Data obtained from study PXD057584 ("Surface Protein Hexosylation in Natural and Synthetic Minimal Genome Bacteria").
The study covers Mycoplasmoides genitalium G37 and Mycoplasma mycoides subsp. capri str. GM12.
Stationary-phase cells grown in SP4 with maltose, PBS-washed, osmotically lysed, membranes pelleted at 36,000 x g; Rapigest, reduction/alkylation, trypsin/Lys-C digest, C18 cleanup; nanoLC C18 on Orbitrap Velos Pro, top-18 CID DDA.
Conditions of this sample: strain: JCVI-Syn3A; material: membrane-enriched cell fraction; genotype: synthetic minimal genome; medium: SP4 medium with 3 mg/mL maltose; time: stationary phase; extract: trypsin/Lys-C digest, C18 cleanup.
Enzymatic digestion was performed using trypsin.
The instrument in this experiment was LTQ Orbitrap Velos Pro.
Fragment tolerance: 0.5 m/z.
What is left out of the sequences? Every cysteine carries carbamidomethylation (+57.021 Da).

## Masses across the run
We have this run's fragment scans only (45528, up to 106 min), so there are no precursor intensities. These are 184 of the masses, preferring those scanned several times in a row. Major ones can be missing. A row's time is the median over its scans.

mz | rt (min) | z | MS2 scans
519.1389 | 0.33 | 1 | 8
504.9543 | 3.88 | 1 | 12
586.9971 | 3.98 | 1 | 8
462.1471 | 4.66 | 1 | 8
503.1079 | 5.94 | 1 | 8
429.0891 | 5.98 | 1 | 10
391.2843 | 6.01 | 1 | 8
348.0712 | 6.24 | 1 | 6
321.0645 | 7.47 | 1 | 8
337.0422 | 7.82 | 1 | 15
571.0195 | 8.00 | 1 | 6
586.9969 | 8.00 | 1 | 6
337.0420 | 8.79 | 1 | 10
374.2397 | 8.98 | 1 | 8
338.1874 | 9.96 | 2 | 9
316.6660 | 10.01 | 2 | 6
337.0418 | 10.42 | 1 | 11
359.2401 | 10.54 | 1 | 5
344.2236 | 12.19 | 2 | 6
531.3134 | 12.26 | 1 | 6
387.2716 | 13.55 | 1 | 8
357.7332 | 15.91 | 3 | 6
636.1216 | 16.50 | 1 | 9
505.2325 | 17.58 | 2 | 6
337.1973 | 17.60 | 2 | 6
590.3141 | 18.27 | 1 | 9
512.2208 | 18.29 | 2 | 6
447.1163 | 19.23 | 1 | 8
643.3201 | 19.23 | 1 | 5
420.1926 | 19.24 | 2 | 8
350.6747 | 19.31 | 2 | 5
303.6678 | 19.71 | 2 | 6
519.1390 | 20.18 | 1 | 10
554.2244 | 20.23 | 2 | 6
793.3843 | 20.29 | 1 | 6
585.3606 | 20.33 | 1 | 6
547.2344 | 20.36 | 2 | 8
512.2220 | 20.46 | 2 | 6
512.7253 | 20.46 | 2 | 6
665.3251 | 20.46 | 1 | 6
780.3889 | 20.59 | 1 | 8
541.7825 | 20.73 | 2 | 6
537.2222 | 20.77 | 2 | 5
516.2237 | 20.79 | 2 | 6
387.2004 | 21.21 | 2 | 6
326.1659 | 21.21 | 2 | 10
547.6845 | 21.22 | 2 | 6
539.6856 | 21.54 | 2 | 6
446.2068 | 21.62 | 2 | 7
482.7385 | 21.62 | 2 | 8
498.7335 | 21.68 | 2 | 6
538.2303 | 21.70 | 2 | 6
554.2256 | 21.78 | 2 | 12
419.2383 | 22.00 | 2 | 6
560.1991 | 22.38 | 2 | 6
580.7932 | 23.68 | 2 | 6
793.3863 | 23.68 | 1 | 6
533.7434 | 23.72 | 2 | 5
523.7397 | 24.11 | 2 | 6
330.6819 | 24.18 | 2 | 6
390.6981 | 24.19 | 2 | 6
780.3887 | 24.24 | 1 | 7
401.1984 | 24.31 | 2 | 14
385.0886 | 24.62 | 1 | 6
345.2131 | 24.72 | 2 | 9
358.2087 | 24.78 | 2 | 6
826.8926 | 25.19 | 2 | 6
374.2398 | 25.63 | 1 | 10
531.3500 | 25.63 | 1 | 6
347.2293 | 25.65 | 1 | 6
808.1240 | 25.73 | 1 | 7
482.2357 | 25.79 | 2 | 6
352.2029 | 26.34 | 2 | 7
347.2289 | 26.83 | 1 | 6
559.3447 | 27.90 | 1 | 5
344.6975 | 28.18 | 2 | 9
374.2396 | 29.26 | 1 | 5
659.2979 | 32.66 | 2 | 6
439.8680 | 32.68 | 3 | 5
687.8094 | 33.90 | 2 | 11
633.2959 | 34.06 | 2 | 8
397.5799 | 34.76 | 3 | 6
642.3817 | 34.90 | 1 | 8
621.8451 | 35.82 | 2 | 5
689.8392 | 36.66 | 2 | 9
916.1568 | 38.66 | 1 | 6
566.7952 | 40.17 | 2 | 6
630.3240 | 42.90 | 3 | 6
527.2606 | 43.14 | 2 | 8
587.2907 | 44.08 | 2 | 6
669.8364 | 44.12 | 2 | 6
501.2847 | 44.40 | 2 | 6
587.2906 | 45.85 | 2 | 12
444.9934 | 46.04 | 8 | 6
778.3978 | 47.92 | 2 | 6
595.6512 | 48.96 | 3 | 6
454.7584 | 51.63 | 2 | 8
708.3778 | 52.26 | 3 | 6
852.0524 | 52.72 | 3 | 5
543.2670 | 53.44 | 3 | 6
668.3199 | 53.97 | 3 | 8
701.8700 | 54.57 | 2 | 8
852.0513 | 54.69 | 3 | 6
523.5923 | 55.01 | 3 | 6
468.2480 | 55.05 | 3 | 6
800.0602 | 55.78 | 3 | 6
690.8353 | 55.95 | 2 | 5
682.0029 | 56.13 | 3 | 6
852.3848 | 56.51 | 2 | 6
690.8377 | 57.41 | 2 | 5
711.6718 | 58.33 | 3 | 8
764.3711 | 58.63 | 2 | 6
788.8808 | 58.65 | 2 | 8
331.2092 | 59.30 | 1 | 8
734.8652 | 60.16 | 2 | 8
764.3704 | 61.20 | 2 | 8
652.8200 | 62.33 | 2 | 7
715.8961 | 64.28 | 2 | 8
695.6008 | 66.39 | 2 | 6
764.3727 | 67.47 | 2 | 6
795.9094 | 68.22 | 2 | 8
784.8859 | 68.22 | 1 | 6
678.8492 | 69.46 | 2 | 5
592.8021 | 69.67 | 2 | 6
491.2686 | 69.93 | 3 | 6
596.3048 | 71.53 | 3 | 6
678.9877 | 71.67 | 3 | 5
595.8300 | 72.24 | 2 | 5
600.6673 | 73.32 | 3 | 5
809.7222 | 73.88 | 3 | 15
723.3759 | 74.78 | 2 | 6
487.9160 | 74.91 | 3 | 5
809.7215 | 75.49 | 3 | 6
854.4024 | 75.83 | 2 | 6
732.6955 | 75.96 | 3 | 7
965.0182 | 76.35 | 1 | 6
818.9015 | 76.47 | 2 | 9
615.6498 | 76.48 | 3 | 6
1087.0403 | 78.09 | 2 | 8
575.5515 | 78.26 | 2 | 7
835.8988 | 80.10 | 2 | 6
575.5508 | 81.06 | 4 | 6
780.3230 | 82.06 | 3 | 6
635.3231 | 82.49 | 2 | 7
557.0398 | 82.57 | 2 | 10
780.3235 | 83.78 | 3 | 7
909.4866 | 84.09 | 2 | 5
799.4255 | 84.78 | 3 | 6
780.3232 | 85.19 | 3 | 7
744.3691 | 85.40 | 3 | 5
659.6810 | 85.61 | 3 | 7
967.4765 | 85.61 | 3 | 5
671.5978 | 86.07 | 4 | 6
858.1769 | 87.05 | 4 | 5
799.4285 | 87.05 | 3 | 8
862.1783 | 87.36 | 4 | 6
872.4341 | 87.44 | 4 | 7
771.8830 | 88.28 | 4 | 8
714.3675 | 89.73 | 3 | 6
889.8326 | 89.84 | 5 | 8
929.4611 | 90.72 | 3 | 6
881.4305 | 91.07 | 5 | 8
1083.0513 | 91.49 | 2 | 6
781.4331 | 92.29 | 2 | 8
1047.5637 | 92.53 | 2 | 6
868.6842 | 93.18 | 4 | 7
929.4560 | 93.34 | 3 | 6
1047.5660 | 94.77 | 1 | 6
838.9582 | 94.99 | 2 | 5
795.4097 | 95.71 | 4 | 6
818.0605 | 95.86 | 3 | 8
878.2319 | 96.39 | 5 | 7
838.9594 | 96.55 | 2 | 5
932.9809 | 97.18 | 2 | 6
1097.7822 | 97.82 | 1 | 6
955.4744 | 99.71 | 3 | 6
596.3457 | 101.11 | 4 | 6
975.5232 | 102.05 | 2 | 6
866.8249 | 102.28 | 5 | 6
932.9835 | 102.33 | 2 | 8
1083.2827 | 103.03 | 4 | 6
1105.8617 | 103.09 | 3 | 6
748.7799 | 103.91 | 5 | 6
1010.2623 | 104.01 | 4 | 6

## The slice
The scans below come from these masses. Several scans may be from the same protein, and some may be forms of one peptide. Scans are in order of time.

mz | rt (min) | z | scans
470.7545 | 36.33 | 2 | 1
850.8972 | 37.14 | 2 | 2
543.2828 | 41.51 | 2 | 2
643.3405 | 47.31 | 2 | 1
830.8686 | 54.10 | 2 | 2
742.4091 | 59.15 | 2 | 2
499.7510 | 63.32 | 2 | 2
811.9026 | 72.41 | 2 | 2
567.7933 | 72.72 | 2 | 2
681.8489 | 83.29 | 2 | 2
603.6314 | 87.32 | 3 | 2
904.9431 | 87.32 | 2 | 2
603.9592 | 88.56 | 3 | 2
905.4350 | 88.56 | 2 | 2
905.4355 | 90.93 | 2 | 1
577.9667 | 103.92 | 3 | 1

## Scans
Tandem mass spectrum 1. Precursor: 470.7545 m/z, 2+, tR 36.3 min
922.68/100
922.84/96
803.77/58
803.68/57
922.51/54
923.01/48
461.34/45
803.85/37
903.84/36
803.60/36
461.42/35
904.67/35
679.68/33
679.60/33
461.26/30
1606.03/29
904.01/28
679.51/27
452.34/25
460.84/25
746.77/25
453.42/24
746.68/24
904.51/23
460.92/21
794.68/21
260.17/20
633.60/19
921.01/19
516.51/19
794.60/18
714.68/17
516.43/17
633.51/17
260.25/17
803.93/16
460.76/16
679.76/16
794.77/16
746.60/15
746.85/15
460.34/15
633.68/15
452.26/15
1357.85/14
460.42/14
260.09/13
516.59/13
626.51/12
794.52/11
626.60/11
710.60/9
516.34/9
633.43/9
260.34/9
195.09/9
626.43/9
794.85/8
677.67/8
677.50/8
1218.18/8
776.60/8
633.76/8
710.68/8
Peptide candidates:
  HGLFNGPAK, probability 80%
From: ribose-phosphate diphosphokinase (prs, A0AAE2EI75, Mycoplasma mycoides), if the peptide is right
What each peak is:
mz,ion
461.34,precursor-H2O++
626.51,b(6)
633.60,y(6)
746.77,y(7)
776.60,b(8)-H2O
794.68,b(8)
803.77,y(8)

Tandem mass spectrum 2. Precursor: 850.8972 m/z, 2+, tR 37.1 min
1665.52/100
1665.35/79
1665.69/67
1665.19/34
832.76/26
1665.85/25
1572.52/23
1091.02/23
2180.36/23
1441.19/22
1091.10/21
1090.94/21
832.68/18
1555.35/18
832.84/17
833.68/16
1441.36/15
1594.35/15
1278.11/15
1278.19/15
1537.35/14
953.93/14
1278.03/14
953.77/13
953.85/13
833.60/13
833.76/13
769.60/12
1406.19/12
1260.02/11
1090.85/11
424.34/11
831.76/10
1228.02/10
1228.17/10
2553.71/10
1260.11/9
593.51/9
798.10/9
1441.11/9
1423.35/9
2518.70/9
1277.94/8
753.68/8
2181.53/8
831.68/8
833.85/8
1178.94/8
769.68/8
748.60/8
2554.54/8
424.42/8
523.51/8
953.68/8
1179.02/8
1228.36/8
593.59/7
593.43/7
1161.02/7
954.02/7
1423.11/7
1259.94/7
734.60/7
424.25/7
Peptide candidates:
  ESQEHHSLTEVYNK, probability 90%
From: ribose-phosphate diphosphokinase (prs, A0AAE2EI75, Mycoplasma mycoides)
What each peak is:
mz,ion
424.34,y(3)
523.51,y(4)
593.51,b(5)-H2O
748.60,b(6)
753.68,y(6)
953.93,y(8)
1091.02,y(9)
1178.94,b(10)
1228.02,y(10)
1260.02,b(11)-H2O
1278.03,b(11)
1423.11,b(12)-H2O
1441.11,b(12)

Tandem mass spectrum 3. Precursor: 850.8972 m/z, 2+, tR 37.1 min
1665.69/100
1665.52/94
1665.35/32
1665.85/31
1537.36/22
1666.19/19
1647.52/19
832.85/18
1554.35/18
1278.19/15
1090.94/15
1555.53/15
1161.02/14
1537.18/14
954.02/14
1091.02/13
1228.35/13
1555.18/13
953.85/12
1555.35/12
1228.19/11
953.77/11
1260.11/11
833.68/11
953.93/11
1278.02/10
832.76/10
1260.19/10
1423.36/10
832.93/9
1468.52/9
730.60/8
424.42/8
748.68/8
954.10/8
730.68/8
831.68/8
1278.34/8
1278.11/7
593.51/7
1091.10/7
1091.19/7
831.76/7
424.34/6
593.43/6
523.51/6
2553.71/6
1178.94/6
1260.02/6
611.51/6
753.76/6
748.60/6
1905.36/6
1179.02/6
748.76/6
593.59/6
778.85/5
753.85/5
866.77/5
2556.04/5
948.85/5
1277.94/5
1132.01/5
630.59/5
Same precursor as scan 2 and at about the same time. The peaks in common include that scan's b(6), b(10), b(11), y(3), y(4), y(6), y(8) and y(9).
Peptide candidates:
  ESQEHHSLTEVYNK, probability 99%
From: ribose-phosphate diphosphokinase (prs, A0AAE2EI75, Mycoplasma mycoides)
What each peak is:
mz,ion
424.42,y(3)
523.51,y(4)
593.51,b(5)-H2O
611.51,b(5)
730.60,b(6)-H2O
748.68,b(6)
753.76,y(6)
866.77,y(7)
948.85,b(8)
953.85,y(8)
1090.94,y(9)
1178.94,b(10)
1260.02,b(11)-H2O
1278.02,b(11)

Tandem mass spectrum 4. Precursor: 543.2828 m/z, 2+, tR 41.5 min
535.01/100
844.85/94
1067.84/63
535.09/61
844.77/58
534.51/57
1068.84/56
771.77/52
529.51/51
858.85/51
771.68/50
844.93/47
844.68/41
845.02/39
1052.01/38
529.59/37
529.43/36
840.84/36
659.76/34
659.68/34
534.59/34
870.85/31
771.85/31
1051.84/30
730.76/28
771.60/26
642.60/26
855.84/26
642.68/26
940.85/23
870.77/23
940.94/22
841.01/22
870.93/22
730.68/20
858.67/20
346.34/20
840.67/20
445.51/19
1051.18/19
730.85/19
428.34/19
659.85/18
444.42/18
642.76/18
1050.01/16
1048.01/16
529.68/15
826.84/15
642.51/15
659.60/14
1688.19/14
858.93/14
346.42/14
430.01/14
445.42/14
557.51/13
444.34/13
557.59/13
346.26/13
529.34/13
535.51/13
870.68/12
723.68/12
Peptide candidates:
  NTVEIPQER, probability 60%
From: ribose-phosphate diphosphokinase (prs, A0AAE2EI75, Mycoplasma mycoides), if the peptide is right
What each peak is:
mz,ion
444.42,b(4)
529.51,y(4)
534.51,precursor-H2O++
557.51,b(5)
642.60,y(5)
771.77,y(6)
870.85,y(7)

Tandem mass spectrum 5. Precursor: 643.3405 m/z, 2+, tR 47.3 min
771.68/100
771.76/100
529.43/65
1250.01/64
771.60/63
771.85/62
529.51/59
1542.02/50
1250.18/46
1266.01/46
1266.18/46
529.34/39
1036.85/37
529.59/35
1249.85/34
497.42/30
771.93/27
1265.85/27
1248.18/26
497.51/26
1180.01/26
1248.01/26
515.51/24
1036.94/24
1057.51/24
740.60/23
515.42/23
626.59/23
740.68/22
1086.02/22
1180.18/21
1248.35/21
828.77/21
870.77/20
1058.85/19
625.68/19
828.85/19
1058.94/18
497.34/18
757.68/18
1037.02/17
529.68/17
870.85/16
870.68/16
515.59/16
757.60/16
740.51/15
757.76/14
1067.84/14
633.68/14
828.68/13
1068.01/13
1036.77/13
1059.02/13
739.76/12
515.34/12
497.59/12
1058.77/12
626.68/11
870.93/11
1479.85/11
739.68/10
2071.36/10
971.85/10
Peptide candidates:
  VTNTVEIPQER, probability 85%
From: ribose-phosphate diphosphokinase (prs, A0AAE2EI75, Mycoplasma mycoides)
What each peak is:
mz,ion
497.42,b(5)-H2O
515.51,b(5)
529.43,y(4)
626.59,b(6)-H2O
739.68,b(7)-H2O
740.60,b(7)-NH3
757.68,b(7)
771.68,y(6)
870.77,y(7)
971.85,y(8)
1067.84,y(9)-H2O

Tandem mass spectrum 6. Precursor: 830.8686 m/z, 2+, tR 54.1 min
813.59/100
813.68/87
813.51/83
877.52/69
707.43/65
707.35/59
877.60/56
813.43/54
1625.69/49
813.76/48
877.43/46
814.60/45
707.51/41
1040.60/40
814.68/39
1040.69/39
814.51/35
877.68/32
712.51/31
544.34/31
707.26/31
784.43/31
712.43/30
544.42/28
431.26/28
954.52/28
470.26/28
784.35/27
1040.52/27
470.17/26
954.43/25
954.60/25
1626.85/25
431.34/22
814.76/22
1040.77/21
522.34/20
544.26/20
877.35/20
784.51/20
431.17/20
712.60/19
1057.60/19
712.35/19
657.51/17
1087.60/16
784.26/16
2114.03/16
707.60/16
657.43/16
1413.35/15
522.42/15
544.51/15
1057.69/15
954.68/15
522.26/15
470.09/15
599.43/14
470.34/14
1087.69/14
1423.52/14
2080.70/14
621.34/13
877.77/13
Peptide candidates:
  GYVDDAYGINANTCK, probability 55%
From: S-adenosylmethionine synthase (metK, Q6MTB6, Mycoplasma mycoides), if the peptide is right
What each peak is:
mz,ion
522.34,y(4)
621.34,b(6)
707.43,y(6)
784.43,b(7)
877.52,y(8)
954.52,b(9)
1040.60,y(9)

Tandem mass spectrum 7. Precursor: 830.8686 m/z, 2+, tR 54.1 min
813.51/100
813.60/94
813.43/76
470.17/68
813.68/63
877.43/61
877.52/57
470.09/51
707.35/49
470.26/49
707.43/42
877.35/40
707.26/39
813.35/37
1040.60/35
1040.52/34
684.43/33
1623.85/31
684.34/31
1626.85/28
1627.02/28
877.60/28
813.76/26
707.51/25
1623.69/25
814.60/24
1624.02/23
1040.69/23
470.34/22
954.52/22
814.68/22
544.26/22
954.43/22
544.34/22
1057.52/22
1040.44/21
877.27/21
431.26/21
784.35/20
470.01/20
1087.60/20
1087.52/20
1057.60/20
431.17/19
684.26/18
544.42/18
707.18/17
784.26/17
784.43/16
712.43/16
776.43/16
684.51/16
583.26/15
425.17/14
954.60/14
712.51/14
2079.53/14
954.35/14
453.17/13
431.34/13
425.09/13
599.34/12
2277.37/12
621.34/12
Peptide candidates:
  GYVDDAYGINANTCK, probability 35%
From: S-adenosylmethionine synthase (metK, Q6MTB6, Mycoplasma mycoides), if the peptide is right
What each peak is:
mz,ion
621.34,b(6)
707.35,y(6)
784.35,b(7)
877.43,y(8)
954.52,b(9)
1040.60,y(9)

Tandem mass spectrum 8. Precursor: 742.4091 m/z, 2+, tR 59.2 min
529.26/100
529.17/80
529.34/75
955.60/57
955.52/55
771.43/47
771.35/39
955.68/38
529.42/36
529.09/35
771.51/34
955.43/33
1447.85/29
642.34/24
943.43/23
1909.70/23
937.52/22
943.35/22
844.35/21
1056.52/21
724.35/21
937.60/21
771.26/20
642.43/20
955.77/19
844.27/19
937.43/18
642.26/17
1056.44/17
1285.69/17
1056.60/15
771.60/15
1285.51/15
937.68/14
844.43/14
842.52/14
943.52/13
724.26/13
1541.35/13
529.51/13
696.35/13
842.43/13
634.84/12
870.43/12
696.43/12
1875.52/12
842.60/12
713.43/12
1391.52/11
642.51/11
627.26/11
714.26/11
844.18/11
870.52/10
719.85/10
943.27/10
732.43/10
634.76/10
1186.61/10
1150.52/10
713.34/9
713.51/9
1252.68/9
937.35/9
Compared with scan 5, this peptide measures about 198.14 Da heavier. Shared peaks include scan 5's y(4), y(6) and y(7). Moved by the same mass: that scan's b(5) to 713.43 (b(7) here), b(7) to 955.60 (b(9) here).
Peptide candidates:
  VVVTNTVEIPQER, probability 99%
From: ribose-phosphate diphosphokinase (prs, A0AAE2EI75, Mycoplasma mycoides)
What each peak is:
mz,ion
529.26,y(4)
642.34,y(5)
696.35,b(7)-NH3
713.43,b(7)
771.43,y(6)
842.52,b(8)
870.43,y(7)
937.52,b(9)-H2O
955.60,b(9)
1186.61,y(10)
1285.69,y(11)

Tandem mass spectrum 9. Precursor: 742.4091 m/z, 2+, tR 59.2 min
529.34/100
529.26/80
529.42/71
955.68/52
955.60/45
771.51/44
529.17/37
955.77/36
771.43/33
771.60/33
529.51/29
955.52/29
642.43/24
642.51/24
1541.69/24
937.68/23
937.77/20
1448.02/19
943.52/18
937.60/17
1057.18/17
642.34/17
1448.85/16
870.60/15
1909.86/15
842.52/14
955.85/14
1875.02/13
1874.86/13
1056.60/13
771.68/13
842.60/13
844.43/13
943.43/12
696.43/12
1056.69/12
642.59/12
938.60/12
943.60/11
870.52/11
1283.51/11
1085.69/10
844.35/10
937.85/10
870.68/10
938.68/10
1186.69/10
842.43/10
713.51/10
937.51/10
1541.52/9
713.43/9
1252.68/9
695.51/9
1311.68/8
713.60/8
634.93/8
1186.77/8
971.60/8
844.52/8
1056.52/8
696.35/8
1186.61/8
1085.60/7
The same precursor as scan 8 and at about the same time. Shared peaks include that scan's b(7), b(8), b(9), y(4), y(5), y(6), y(7) and y(10).
Peptide candidates:
  VVVTNTVEIPQER, probability 99%
From: ribose-phosphate diphosphokinase (prs, A0AAE2EI75, Mycoplasma mycoides)
What each peak is:
mz,ion
529.34,y(4)
642.43,y(5)
695.51,b(7)-H2O
696.43,b(7)-NH3
713.51,b(7)
771.51,y(6)
842.52,b(8)
870.60,y(7)
937.68,b(9)-H2O
955.68,b(9)
971.60,y(8)
1085.69,y(9)
1186.69,y(10)

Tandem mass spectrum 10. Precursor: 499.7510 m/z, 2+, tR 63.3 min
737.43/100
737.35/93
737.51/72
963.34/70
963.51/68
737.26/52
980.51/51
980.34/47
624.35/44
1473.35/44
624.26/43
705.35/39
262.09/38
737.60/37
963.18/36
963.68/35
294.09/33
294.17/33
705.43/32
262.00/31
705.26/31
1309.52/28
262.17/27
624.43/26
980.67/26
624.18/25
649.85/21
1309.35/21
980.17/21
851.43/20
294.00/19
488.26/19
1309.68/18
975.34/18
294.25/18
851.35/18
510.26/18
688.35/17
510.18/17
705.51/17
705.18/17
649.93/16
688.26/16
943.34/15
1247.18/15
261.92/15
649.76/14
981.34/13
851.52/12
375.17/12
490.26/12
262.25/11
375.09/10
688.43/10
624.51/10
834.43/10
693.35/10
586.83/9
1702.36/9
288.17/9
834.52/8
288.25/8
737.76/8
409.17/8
Peptide candidates:
  FNLNTDFK, probability 99%
From: S-adenosylmethionine synthase (metK, Q6MTB6, Mycoplasma mycoides)
What each peak is:
mz,ion
262.09,b(2)
294.09,y(2)
375.17,b(3)
409.17,y(3)
510.26,y(4)
624.35,y(5)
688.35,b(6)-NH3
705.35,b(6)
737.43,y(6)
834.43,b(7)-H2O or y(7)-NH3
851.43,y(7)

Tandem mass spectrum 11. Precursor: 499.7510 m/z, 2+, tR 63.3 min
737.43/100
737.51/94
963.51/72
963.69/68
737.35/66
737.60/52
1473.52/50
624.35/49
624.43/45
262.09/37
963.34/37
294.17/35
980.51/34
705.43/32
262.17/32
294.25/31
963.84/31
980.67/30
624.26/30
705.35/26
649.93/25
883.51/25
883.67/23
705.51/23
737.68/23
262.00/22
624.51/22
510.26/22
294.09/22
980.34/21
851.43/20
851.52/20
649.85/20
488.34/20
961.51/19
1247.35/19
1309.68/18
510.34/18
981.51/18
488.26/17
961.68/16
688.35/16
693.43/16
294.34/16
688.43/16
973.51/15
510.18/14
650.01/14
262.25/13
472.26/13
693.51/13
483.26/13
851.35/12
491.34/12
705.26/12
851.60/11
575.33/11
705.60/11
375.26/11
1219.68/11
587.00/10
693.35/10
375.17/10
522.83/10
The same precursor as scan 10 and at about the same time. Recurring here: scan 10's b(2), b(3), b(6), y(2), y(4), y(5), y(6) and y(7).
Peptide candidates:
  FNLNTDFK, probability 85%
From: S-adenosylmethionine synthase (metK, Q6MTB6, Mycoplasma mycoides)
What each peak is:
mz,ion
262.09,b(2)
294.17,y(2)
375.26,b(3)
472.26,b(4)-NH3
510.26,y(4)
624.35,y(5)
688.35,b(6)-NH3
705.43,b(6)
737.43,y(6)
851.43,y(7)

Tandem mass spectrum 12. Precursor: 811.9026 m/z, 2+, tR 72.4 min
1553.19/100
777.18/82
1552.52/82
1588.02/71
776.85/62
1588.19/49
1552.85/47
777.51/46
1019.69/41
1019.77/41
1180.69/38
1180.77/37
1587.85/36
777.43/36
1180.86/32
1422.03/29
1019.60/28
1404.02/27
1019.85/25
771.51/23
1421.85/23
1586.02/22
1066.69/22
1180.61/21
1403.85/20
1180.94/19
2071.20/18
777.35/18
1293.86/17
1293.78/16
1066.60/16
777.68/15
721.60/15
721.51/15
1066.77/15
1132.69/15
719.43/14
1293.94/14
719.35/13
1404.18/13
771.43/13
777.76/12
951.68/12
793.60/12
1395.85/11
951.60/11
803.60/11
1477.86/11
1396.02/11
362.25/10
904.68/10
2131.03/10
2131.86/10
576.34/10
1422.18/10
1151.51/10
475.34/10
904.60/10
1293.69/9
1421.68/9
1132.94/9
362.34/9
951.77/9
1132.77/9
Peptide candidates:
  IDDM(ox)IDTGGTIISGAK, probability 55%
From: ribose-phosphate diphosphokinase (prs, A0AAE2EI75, Mycoplasma mycoides), if the peptide is right
What each peak is:
mz,ion
362.25,y(4)
475.34,y(5)
576.34,a(5)
719.43,b(6)
803.60,y(9)
904.68,y(10)
1019.69,y(11)
1132.69,y(12)

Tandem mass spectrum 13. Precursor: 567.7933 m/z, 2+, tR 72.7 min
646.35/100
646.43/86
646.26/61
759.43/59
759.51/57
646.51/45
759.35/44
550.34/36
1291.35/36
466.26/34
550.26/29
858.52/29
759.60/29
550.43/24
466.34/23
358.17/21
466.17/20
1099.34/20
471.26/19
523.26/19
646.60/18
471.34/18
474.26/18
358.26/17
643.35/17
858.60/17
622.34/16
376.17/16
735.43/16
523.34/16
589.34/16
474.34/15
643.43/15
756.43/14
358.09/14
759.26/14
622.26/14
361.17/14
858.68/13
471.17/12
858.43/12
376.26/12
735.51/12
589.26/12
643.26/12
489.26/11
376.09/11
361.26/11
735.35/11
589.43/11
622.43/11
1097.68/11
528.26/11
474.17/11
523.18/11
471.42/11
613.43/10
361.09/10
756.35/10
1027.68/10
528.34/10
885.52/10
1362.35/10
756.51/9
Peptide candidates:
  EFVLGDIEGR, probability 99%
From: ribose-phosphate diphosphokinase (prs, A0AAE2EI75, Mycoplasma mycoides)
What each peak is:
mz,ion
358.17,b(3)-H2O
361.17,y(3)
376.17,b(3)
471.26,b(4)-H2O
474.26,y(4)
489.26,b(4)
528.26,b(5)-H2O
589.34,y(5)
643.35,b(6)-H2O
646.35,y(6)
756.43,b(7)-H2O
759.43,y(7)
858.52,y(8)
885.52,b(8)-H2O

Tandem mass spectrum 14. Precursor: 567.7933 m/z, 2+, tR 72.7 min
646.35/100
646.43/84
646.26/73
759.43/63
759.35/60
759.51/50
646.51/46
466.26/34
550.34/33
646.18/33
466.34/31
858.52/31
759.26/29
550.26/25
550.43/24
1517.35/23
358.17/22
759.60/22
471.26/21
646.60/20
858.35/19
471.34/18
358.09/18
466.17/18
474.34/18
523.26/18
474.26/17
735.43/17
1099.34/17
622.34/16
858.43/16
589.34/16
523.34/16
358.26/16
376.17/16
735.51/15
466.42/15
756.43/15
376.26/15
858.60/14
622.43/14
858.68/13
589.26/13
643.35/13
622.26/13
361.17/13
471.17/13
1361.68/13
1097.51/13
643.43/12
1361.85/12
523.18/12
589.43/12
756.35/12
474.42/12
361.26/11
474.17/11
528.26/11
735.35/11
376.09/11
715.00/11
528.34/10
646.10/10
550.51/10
Same precursor as scan 13 and at about the same time. The peaks in common include scan 13's b(3), y(3), y(4), y(5), y(6), y(7) and y(8).
Peptide candidates:
  EFVLGDIEGR, probability 99%
From: ribose-phosphate diphosphokinase (prs, A0AAE2EI75, Mycoplasma mycoides)
What each peak is:
mz,ion
358.17,b(3)-H2O
361.17,y(3)
376.17,b(3)
471.26,b(4)-H2O
474.34,y(4)
528.26,b(5)-H2O
589.34,y(5)
643.35,b(6)-H2O
646.35,y(6)
756.43,b(7)-H2O
759.43,y(7)
858.52,y(8)

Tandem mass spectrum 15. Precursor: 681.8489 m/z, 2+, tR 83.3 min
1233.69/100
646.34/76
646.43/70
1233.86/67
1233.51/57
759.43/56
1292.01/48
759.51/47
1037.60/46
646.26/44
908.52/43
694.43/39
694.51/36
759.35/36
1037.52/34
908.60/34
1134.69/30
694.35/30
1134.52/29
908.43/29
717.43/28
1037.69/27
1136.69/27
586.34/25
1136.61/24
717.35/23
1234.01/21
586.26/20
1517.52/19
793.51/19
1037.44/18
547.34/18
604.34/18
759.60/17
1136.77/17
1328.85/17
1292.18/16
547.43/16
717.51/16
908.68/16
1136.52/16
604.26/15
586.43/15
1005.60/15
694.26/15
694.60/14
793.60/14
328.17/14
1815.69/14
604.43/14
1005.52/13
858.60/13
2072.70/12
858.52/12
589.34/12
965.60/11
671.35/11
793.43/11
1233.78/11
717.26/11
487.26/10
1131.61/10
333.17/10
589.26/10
Relative to scan 13, the neutral mass is about 228.11 Da heavier. The peaks in common include scan 13's y(5), y(6), y(7) and y(8). Shifted by that mass: that scan's b(3) to 604.34 (b(5) here), b(4) to 717.43 (b(6) here).
Peptide candidates:
  EVEFVLGDIEGR, probability 99%
From: ribose-phosphate diphosphokinase (prs, A0AAE2EI75, Mycoplasma mycoides)
What each peak is:
mz,ion
487.26,b(4)-H2O
586.34,b(5)-H2O
589.34,y(5)
604.34,b(5)
646.34,y(6)
717.43,b(6)
759.43,y(7)
858.60,y(8)
1005.60,y(9)
1131.61,b(10)
1134.69,y(10)
1233.69,y(11)

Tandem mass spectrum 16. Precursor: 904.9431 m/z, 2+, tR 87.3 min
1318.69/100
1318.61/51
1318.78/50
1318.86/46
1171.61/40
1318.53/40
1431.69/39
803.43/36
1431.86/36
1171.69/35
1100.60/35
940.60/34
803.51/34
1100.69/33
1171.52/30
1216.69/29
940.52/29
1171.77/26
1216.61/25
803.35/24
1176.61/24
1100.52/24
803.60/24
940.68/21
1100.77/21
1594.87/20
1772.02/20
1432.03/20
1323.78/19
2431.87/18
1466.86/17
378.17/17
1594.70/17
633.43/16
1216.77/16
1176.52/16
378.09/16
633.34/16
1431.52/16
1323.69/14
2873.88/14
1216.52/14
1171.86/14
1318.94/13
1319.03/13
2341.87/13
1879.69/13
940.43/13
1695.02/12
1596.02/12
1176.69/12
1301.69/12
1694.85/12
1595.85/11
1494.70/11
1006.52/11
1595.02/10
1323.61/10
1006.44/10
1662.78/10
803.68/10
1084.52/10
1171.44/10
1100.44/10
Peptide candidates:
  DVYIFACHGLFNGPAK, probability 99%
From: ribose-phosphate diphosphokinase (prs, A0AAE2EI75, Mycoplasma mycoides)
What each peak is:
mz,ion
378.17,b(3)
633.43,y(6)
803.43,y(8)
940.60,y(9)
1006.52,b(8)
1100.60,y(10)
1171.61,y(11)
1176.61,b(10)
1301.69,y(12)-NH3
1318.69,y(12)
1323.78,b(11)
1431.69,y(13)
1494.70,b(13)
1594.87,y(14)
1662.78,b(15)

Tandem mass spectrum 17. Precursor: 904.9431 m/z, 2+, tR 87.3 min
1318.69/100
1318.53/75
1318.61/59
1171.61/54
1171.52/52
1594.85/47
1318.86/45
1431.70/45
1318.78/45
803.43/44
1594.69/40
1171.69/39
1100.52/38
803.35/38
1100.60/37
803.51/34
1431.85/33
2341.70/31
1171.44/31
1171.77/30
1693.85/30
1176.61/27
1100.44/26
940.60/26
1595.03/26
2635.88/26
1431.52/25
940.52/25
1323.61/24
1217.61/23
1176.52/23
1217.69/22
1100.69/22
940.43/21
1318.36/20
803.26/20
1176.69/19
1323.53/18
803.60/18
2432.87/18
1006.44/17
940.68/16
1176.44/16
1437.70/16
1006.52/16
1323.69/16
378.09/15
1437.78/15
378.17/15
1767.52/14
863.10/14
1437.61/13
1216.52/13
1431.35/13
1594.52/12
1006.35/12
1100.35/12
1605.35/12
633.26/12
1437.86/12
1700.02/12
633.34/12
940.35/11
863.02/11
Same precursor as scan 16 and at about the same time. Recurring here: that scan's y(6), y(8), y(9), y(10), y(11), y(12), y(13) and y(14).
Peptide candidates:
  DVYIFACHGLFNGPAK, probability 99%
From: ribose-phosphate diphosphokinase (prs, A0AAE2EI75, Mycoplasma mycoides)
What each peak is:
mz,ion
378.09,b(3)
633.26,y(6)
803.43,y(8)
940.60,y(9)
1006.44,b(8)
1100.52,y(10)
1171.61,y(11)
1176.61,b(10)
1318.69,y(12)
1323.61,b(11)
1431.70,y(13)
1437.70,b(12)
1594.85,y(14)
1693.85,y(15)

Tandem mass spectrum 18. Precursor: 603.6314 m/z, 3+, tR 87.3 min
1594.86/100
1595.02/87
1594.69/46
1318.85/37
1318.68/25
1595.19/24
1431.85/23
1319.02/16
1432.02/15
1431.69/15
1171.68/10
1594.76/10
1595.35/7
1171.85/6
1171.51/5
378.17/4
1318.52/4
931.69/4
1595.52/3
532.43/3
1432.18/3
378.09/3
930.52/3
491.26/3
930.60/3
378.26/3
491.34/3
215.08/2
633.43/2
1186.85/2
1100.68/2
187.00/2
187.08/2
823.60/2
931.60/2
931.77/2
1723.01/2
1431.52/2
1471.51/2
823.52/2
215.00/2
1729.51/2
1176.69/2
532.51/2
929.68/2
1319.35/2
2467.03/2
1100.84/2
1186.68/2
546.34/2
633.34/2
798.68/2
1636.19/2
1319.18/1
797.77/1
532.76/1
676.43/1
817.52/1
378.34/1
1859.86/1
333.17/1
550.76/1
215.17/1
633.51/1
Same neutral mass as scan 16, in a different charge state and at about the same time. Recurring here: scan 16's b(3), b(10), y(6), y(10), y(11), y(12), y(13) and y(14).
Peptide candidates:
  DVYIFACHGLFNGPAK, probability 90%
From: ribose-phosphate diphosphokinase (prs, A0AAE2EI75, Mycoplasma mycoides)
What each peak is:
mz,ion
215.08,b(2)
378.17,b(3)
491.26,b(4)
633.43,y(6)
1100.68,y(10)
1171.68,y(11)
1176.69,b(10)
1318.85,y(12)
1431.85,y(13)
1594.86,y(14)

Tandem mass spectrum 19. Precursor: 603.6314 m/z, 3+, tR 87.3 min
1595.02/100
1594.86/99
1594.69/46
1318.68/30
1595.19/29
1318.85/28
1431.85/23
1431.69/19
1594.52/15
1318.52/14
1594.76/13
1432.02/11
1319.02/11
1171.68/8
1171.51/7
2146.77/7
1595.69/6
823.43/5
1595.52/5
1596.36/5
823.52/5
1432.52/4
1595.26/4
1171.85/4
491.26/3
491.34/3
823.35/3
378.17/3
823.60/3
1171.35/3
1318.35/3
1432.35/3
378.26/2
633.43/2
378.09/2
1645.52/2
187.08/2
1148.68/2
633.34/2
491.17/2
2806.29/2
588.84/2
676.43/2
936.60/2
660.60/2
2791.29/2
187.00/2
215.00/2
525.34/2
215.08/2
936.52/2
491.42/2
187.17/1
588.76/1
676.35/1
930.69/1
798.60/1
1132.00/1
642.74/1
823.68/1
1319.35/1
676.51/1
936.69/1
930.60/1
The same precursor as scan 18 and at about the same time. Shared peaks include scan 18's b(3), b(4), y(6), y(11), y(12), y(13) and y(14).
Peptide candidates:
  DVYIFACHGLFNGPAK, probability 90%
From: ribose-phosphate diphosphokinase (prs, A0AAE2EI75, Mycoplasma mycoides)
What each peak is:
mz,ion
378.17,b(3)
491.26,b(4)
633.43,y(6)
1148.68,a(10)
1171.68,y(11)
1318.68,y(12)
1431.85,y(13)
1595.02,y(14)

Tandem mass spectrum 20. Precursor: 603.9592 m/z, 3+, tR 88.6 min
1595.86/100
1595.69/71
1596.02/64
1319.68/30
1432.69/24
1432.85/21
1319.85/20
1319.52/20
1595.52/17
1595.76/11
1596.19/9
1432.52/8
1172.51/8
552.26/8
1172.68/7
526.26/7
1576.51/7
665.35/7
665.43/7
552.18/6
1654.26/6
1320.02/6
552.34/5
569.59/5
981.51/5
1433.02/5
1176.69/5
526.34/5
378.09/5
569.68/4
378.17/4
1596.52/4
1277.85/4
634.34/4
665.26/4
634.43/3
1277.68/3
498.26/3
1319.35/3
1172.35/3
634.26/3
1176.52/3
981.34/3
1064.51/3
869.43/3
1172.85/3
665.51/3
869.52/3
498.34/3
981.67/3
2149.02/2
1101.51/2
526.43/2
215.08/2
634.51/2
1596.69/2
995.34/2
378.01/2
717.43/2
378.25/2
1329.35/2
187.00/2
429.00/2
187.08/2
Peptide candidates:
  DVYIFACHGLFN(deam)GPAK, probability 45%
From: ribose-phosphate diphosphokinase (prs, A0AAE2EI75, Mycoplasma mycoides), if the peptide is right
What each peak is:
mz,ion
215.08,b(2)
378.09,b(3)
634.34,y(6)
869.43,b(7)
1101.51,y(10)
1172.51,y(11)
1176.69,b(10)
1319.68,y(12)
1432.69,y(13)
1595.86,y(14)

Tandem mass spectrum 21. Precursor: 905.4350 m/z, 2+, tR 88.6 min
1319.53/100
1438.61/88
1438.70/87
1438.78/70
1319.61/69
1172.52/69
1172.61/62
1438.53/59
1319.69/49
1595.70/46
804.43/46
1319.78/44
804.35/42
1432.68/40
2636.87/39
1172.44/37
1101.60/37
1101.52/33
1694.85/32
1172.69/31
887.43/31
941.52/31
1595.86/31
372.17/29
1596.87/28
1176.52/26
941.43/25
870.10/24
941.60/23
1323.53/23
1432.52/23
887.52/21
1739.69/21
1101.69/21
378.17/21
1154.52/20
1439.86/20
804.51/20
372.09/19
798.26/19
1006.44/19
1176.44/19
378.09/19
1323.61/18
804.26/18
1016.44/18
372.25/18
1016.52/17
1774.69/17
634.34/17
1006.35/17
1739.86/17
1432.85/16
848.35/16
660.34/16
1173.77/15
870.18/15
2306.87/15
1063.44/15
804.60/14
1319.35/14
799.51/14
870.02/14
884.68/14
Relative to scan 16, the neutral mass is about 0.98 Da heavier. Recurring here: scan 16's b(3), b(8), b(10) and b(11).
Peptide candidates:
  DVYIFACHGLFN(deam)GPAK, probability 99%
From: ribose-phosphate diphosphokinase (prs, A0AAE2EI75, Mycoplasma mycoides)
What each peak is:
mz,ion
372.17,y(4)
378.17,b(3)
634.34,y(6)
660.34,y(12)++
798.26,y(14)++
804.43,y(8)
848.35,y(15)++
941.52,y(9)
1006.44,b(8)
1063.44,b(9)
1101.60,y(10)
1154.52,y(11)-H2O
1172.52,y(11)
1176.52,b(10)
1319.53,y(12)
1323.53,b(11)
1432.68,y(13)
1438.61,b(12)
1595.70,y(14)
1694.85,y(15)

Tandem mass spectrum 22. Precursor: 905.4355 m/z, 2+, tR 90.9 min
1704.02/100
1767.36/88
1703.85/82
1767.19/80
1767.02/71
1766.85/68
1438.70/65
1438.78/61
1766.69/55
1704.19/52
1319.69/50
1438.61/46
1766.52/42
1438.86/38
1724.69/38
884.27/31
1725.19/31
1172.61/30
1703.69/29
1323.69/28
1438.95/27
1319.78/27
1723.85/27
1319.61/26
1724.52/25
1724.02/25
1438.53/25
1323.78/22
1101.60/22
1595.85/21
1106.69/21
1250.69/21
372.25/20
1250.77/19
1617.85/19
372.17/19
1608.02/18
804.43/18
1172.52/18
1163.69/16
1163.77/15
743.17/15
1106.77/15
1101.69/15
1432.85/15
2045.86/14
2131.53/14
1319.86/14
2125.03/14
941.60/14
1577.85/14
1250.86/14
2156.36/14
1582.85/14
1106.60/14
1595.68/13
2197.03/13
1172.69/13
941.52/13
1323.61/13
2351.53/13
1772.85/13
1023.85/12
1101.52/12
Same precursor as scan 21, but 2 min later. Shared peaks include that scan's y(4), y(8), y(9), y(10), y(11), y(12), y(13) and y(14).
Peptide candidates:
  DVYIFACHGLFN(deam)GPAK, probability 90%
From: ribose-phosphate diphosphokinase (prs, A0AAE2EI75, Mycoplasma mycoides)
What each peak is:
mz,ion
372.25,y(4)
804.43,y(8)
941.60,y(9)
1101.60,y(10)
1172.61,y(11)
1319.69,y(12)
1323.69,b(11)
1432.85,y(13)
1438.70,b(12)
1577.85,y(14)-H2O
1595.85,y(14)

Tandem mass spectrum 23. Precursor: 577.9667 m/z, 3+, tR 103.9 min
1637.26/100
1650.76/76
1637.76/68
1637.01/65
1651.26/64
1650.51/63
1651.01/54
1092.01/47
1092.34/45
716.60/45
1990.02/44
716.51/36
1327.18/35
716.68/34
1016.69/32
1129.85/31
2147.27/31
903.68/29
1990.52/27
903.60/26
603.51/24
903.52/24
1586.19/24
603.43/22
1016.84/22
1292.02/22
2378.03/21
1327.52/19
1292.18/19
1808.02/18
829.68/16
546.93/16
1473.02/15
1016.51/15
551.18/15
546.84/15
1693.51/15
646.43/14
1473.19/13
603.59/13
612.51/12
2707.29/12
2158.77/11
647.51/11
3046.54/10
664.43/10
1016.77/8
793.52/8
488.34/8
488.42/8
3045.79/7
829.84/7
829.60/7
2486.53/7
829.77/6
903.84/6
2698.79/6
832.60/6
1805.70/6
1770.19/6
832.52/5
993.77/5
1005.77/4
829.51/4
Peptide candidates:
  ICDQISDAILDEVLK, probability 90%
From: S-adenosylmethionine synthase (metK, Q6MTB6, Mycoplasma mycoides)
What each peak is:
mz,ion
488.34,y(4)
603.51,y(5)
612.51,b(5)-H2O
716.60,y(6)
793.52,b(14)++
829.68,y(7)
832.60,b(7)
903.68,b(8)
1016.69,b(9)
1129.85,b(10)
1473.02,b(13)
1586.19,b(14)

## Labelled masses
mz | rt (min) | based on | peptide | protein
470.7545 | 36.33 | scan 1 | HGLFNGPAK (uncertain) | prs, if the peptide is right
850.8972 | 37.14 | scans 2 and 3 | ESQEHHSLTEVYNK | prs
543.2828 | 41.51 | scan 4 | NTVEIPQER (uncertain) | prs, if the peptide is right
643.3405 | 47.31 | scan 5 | VTNTVEIPQER | prs
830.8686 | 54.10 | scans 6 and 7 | GYVDDAYGINANTCK (uncertain) | metK, if the peptide is right
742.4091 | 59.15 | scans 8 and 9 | VVVTNTVEIPQER | prs
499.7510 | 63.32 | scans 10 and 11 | FNLNTDFK | metK
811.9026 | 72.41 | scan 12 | IDDM(ox)IDTGGTIISGAK (uncertain) | prs, if the peptide is right
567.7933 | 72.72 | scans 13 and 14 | EFVLGDIEGR | prs
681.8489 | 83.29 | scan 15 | EVEFVLGDIEGR | prs
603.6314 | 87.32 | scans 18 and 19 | DVYIFACHGLFNGPAK | prs
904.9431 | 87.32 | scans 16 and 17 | DVYIFACHGLFNGPAK | prs
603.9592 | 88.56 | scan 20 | DVYIFACHGLFN(deam)GPAK (only a guess) | prs, if the peptide is right
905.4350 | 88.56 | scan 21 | DVYIFACHGLFN(deam)GPAK | prs
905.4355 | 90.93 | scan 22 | DVYIFACHGLFN(deam)GPAK | prs
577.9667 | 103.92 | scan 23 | ICDQISDAILDEVLK | metK

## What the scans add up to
- Scans 2, 3, 5, 8, 9, 13, 14, 15, 16, 17, 18, 19, 21 and 22: 6 peptides of ribose-phosphate diphosphokinase (prs, A0AAE2EI75, Mycoplasma mycoides). These scans cover residues 212-223, 252-267, 282-294 and 314-327 of its 344 residues. Scans 1, 4, 12 and 20 may belong here too.
- Scans 10, 11 and 23: 2 peptides of S-adenosylmethionine synthase (metK, Q6MTB6, Mycoplasma mycoides). These scans cover residues 23-37 and 218-225 of its 387 residues. Scans 6 and 7 may belong here too.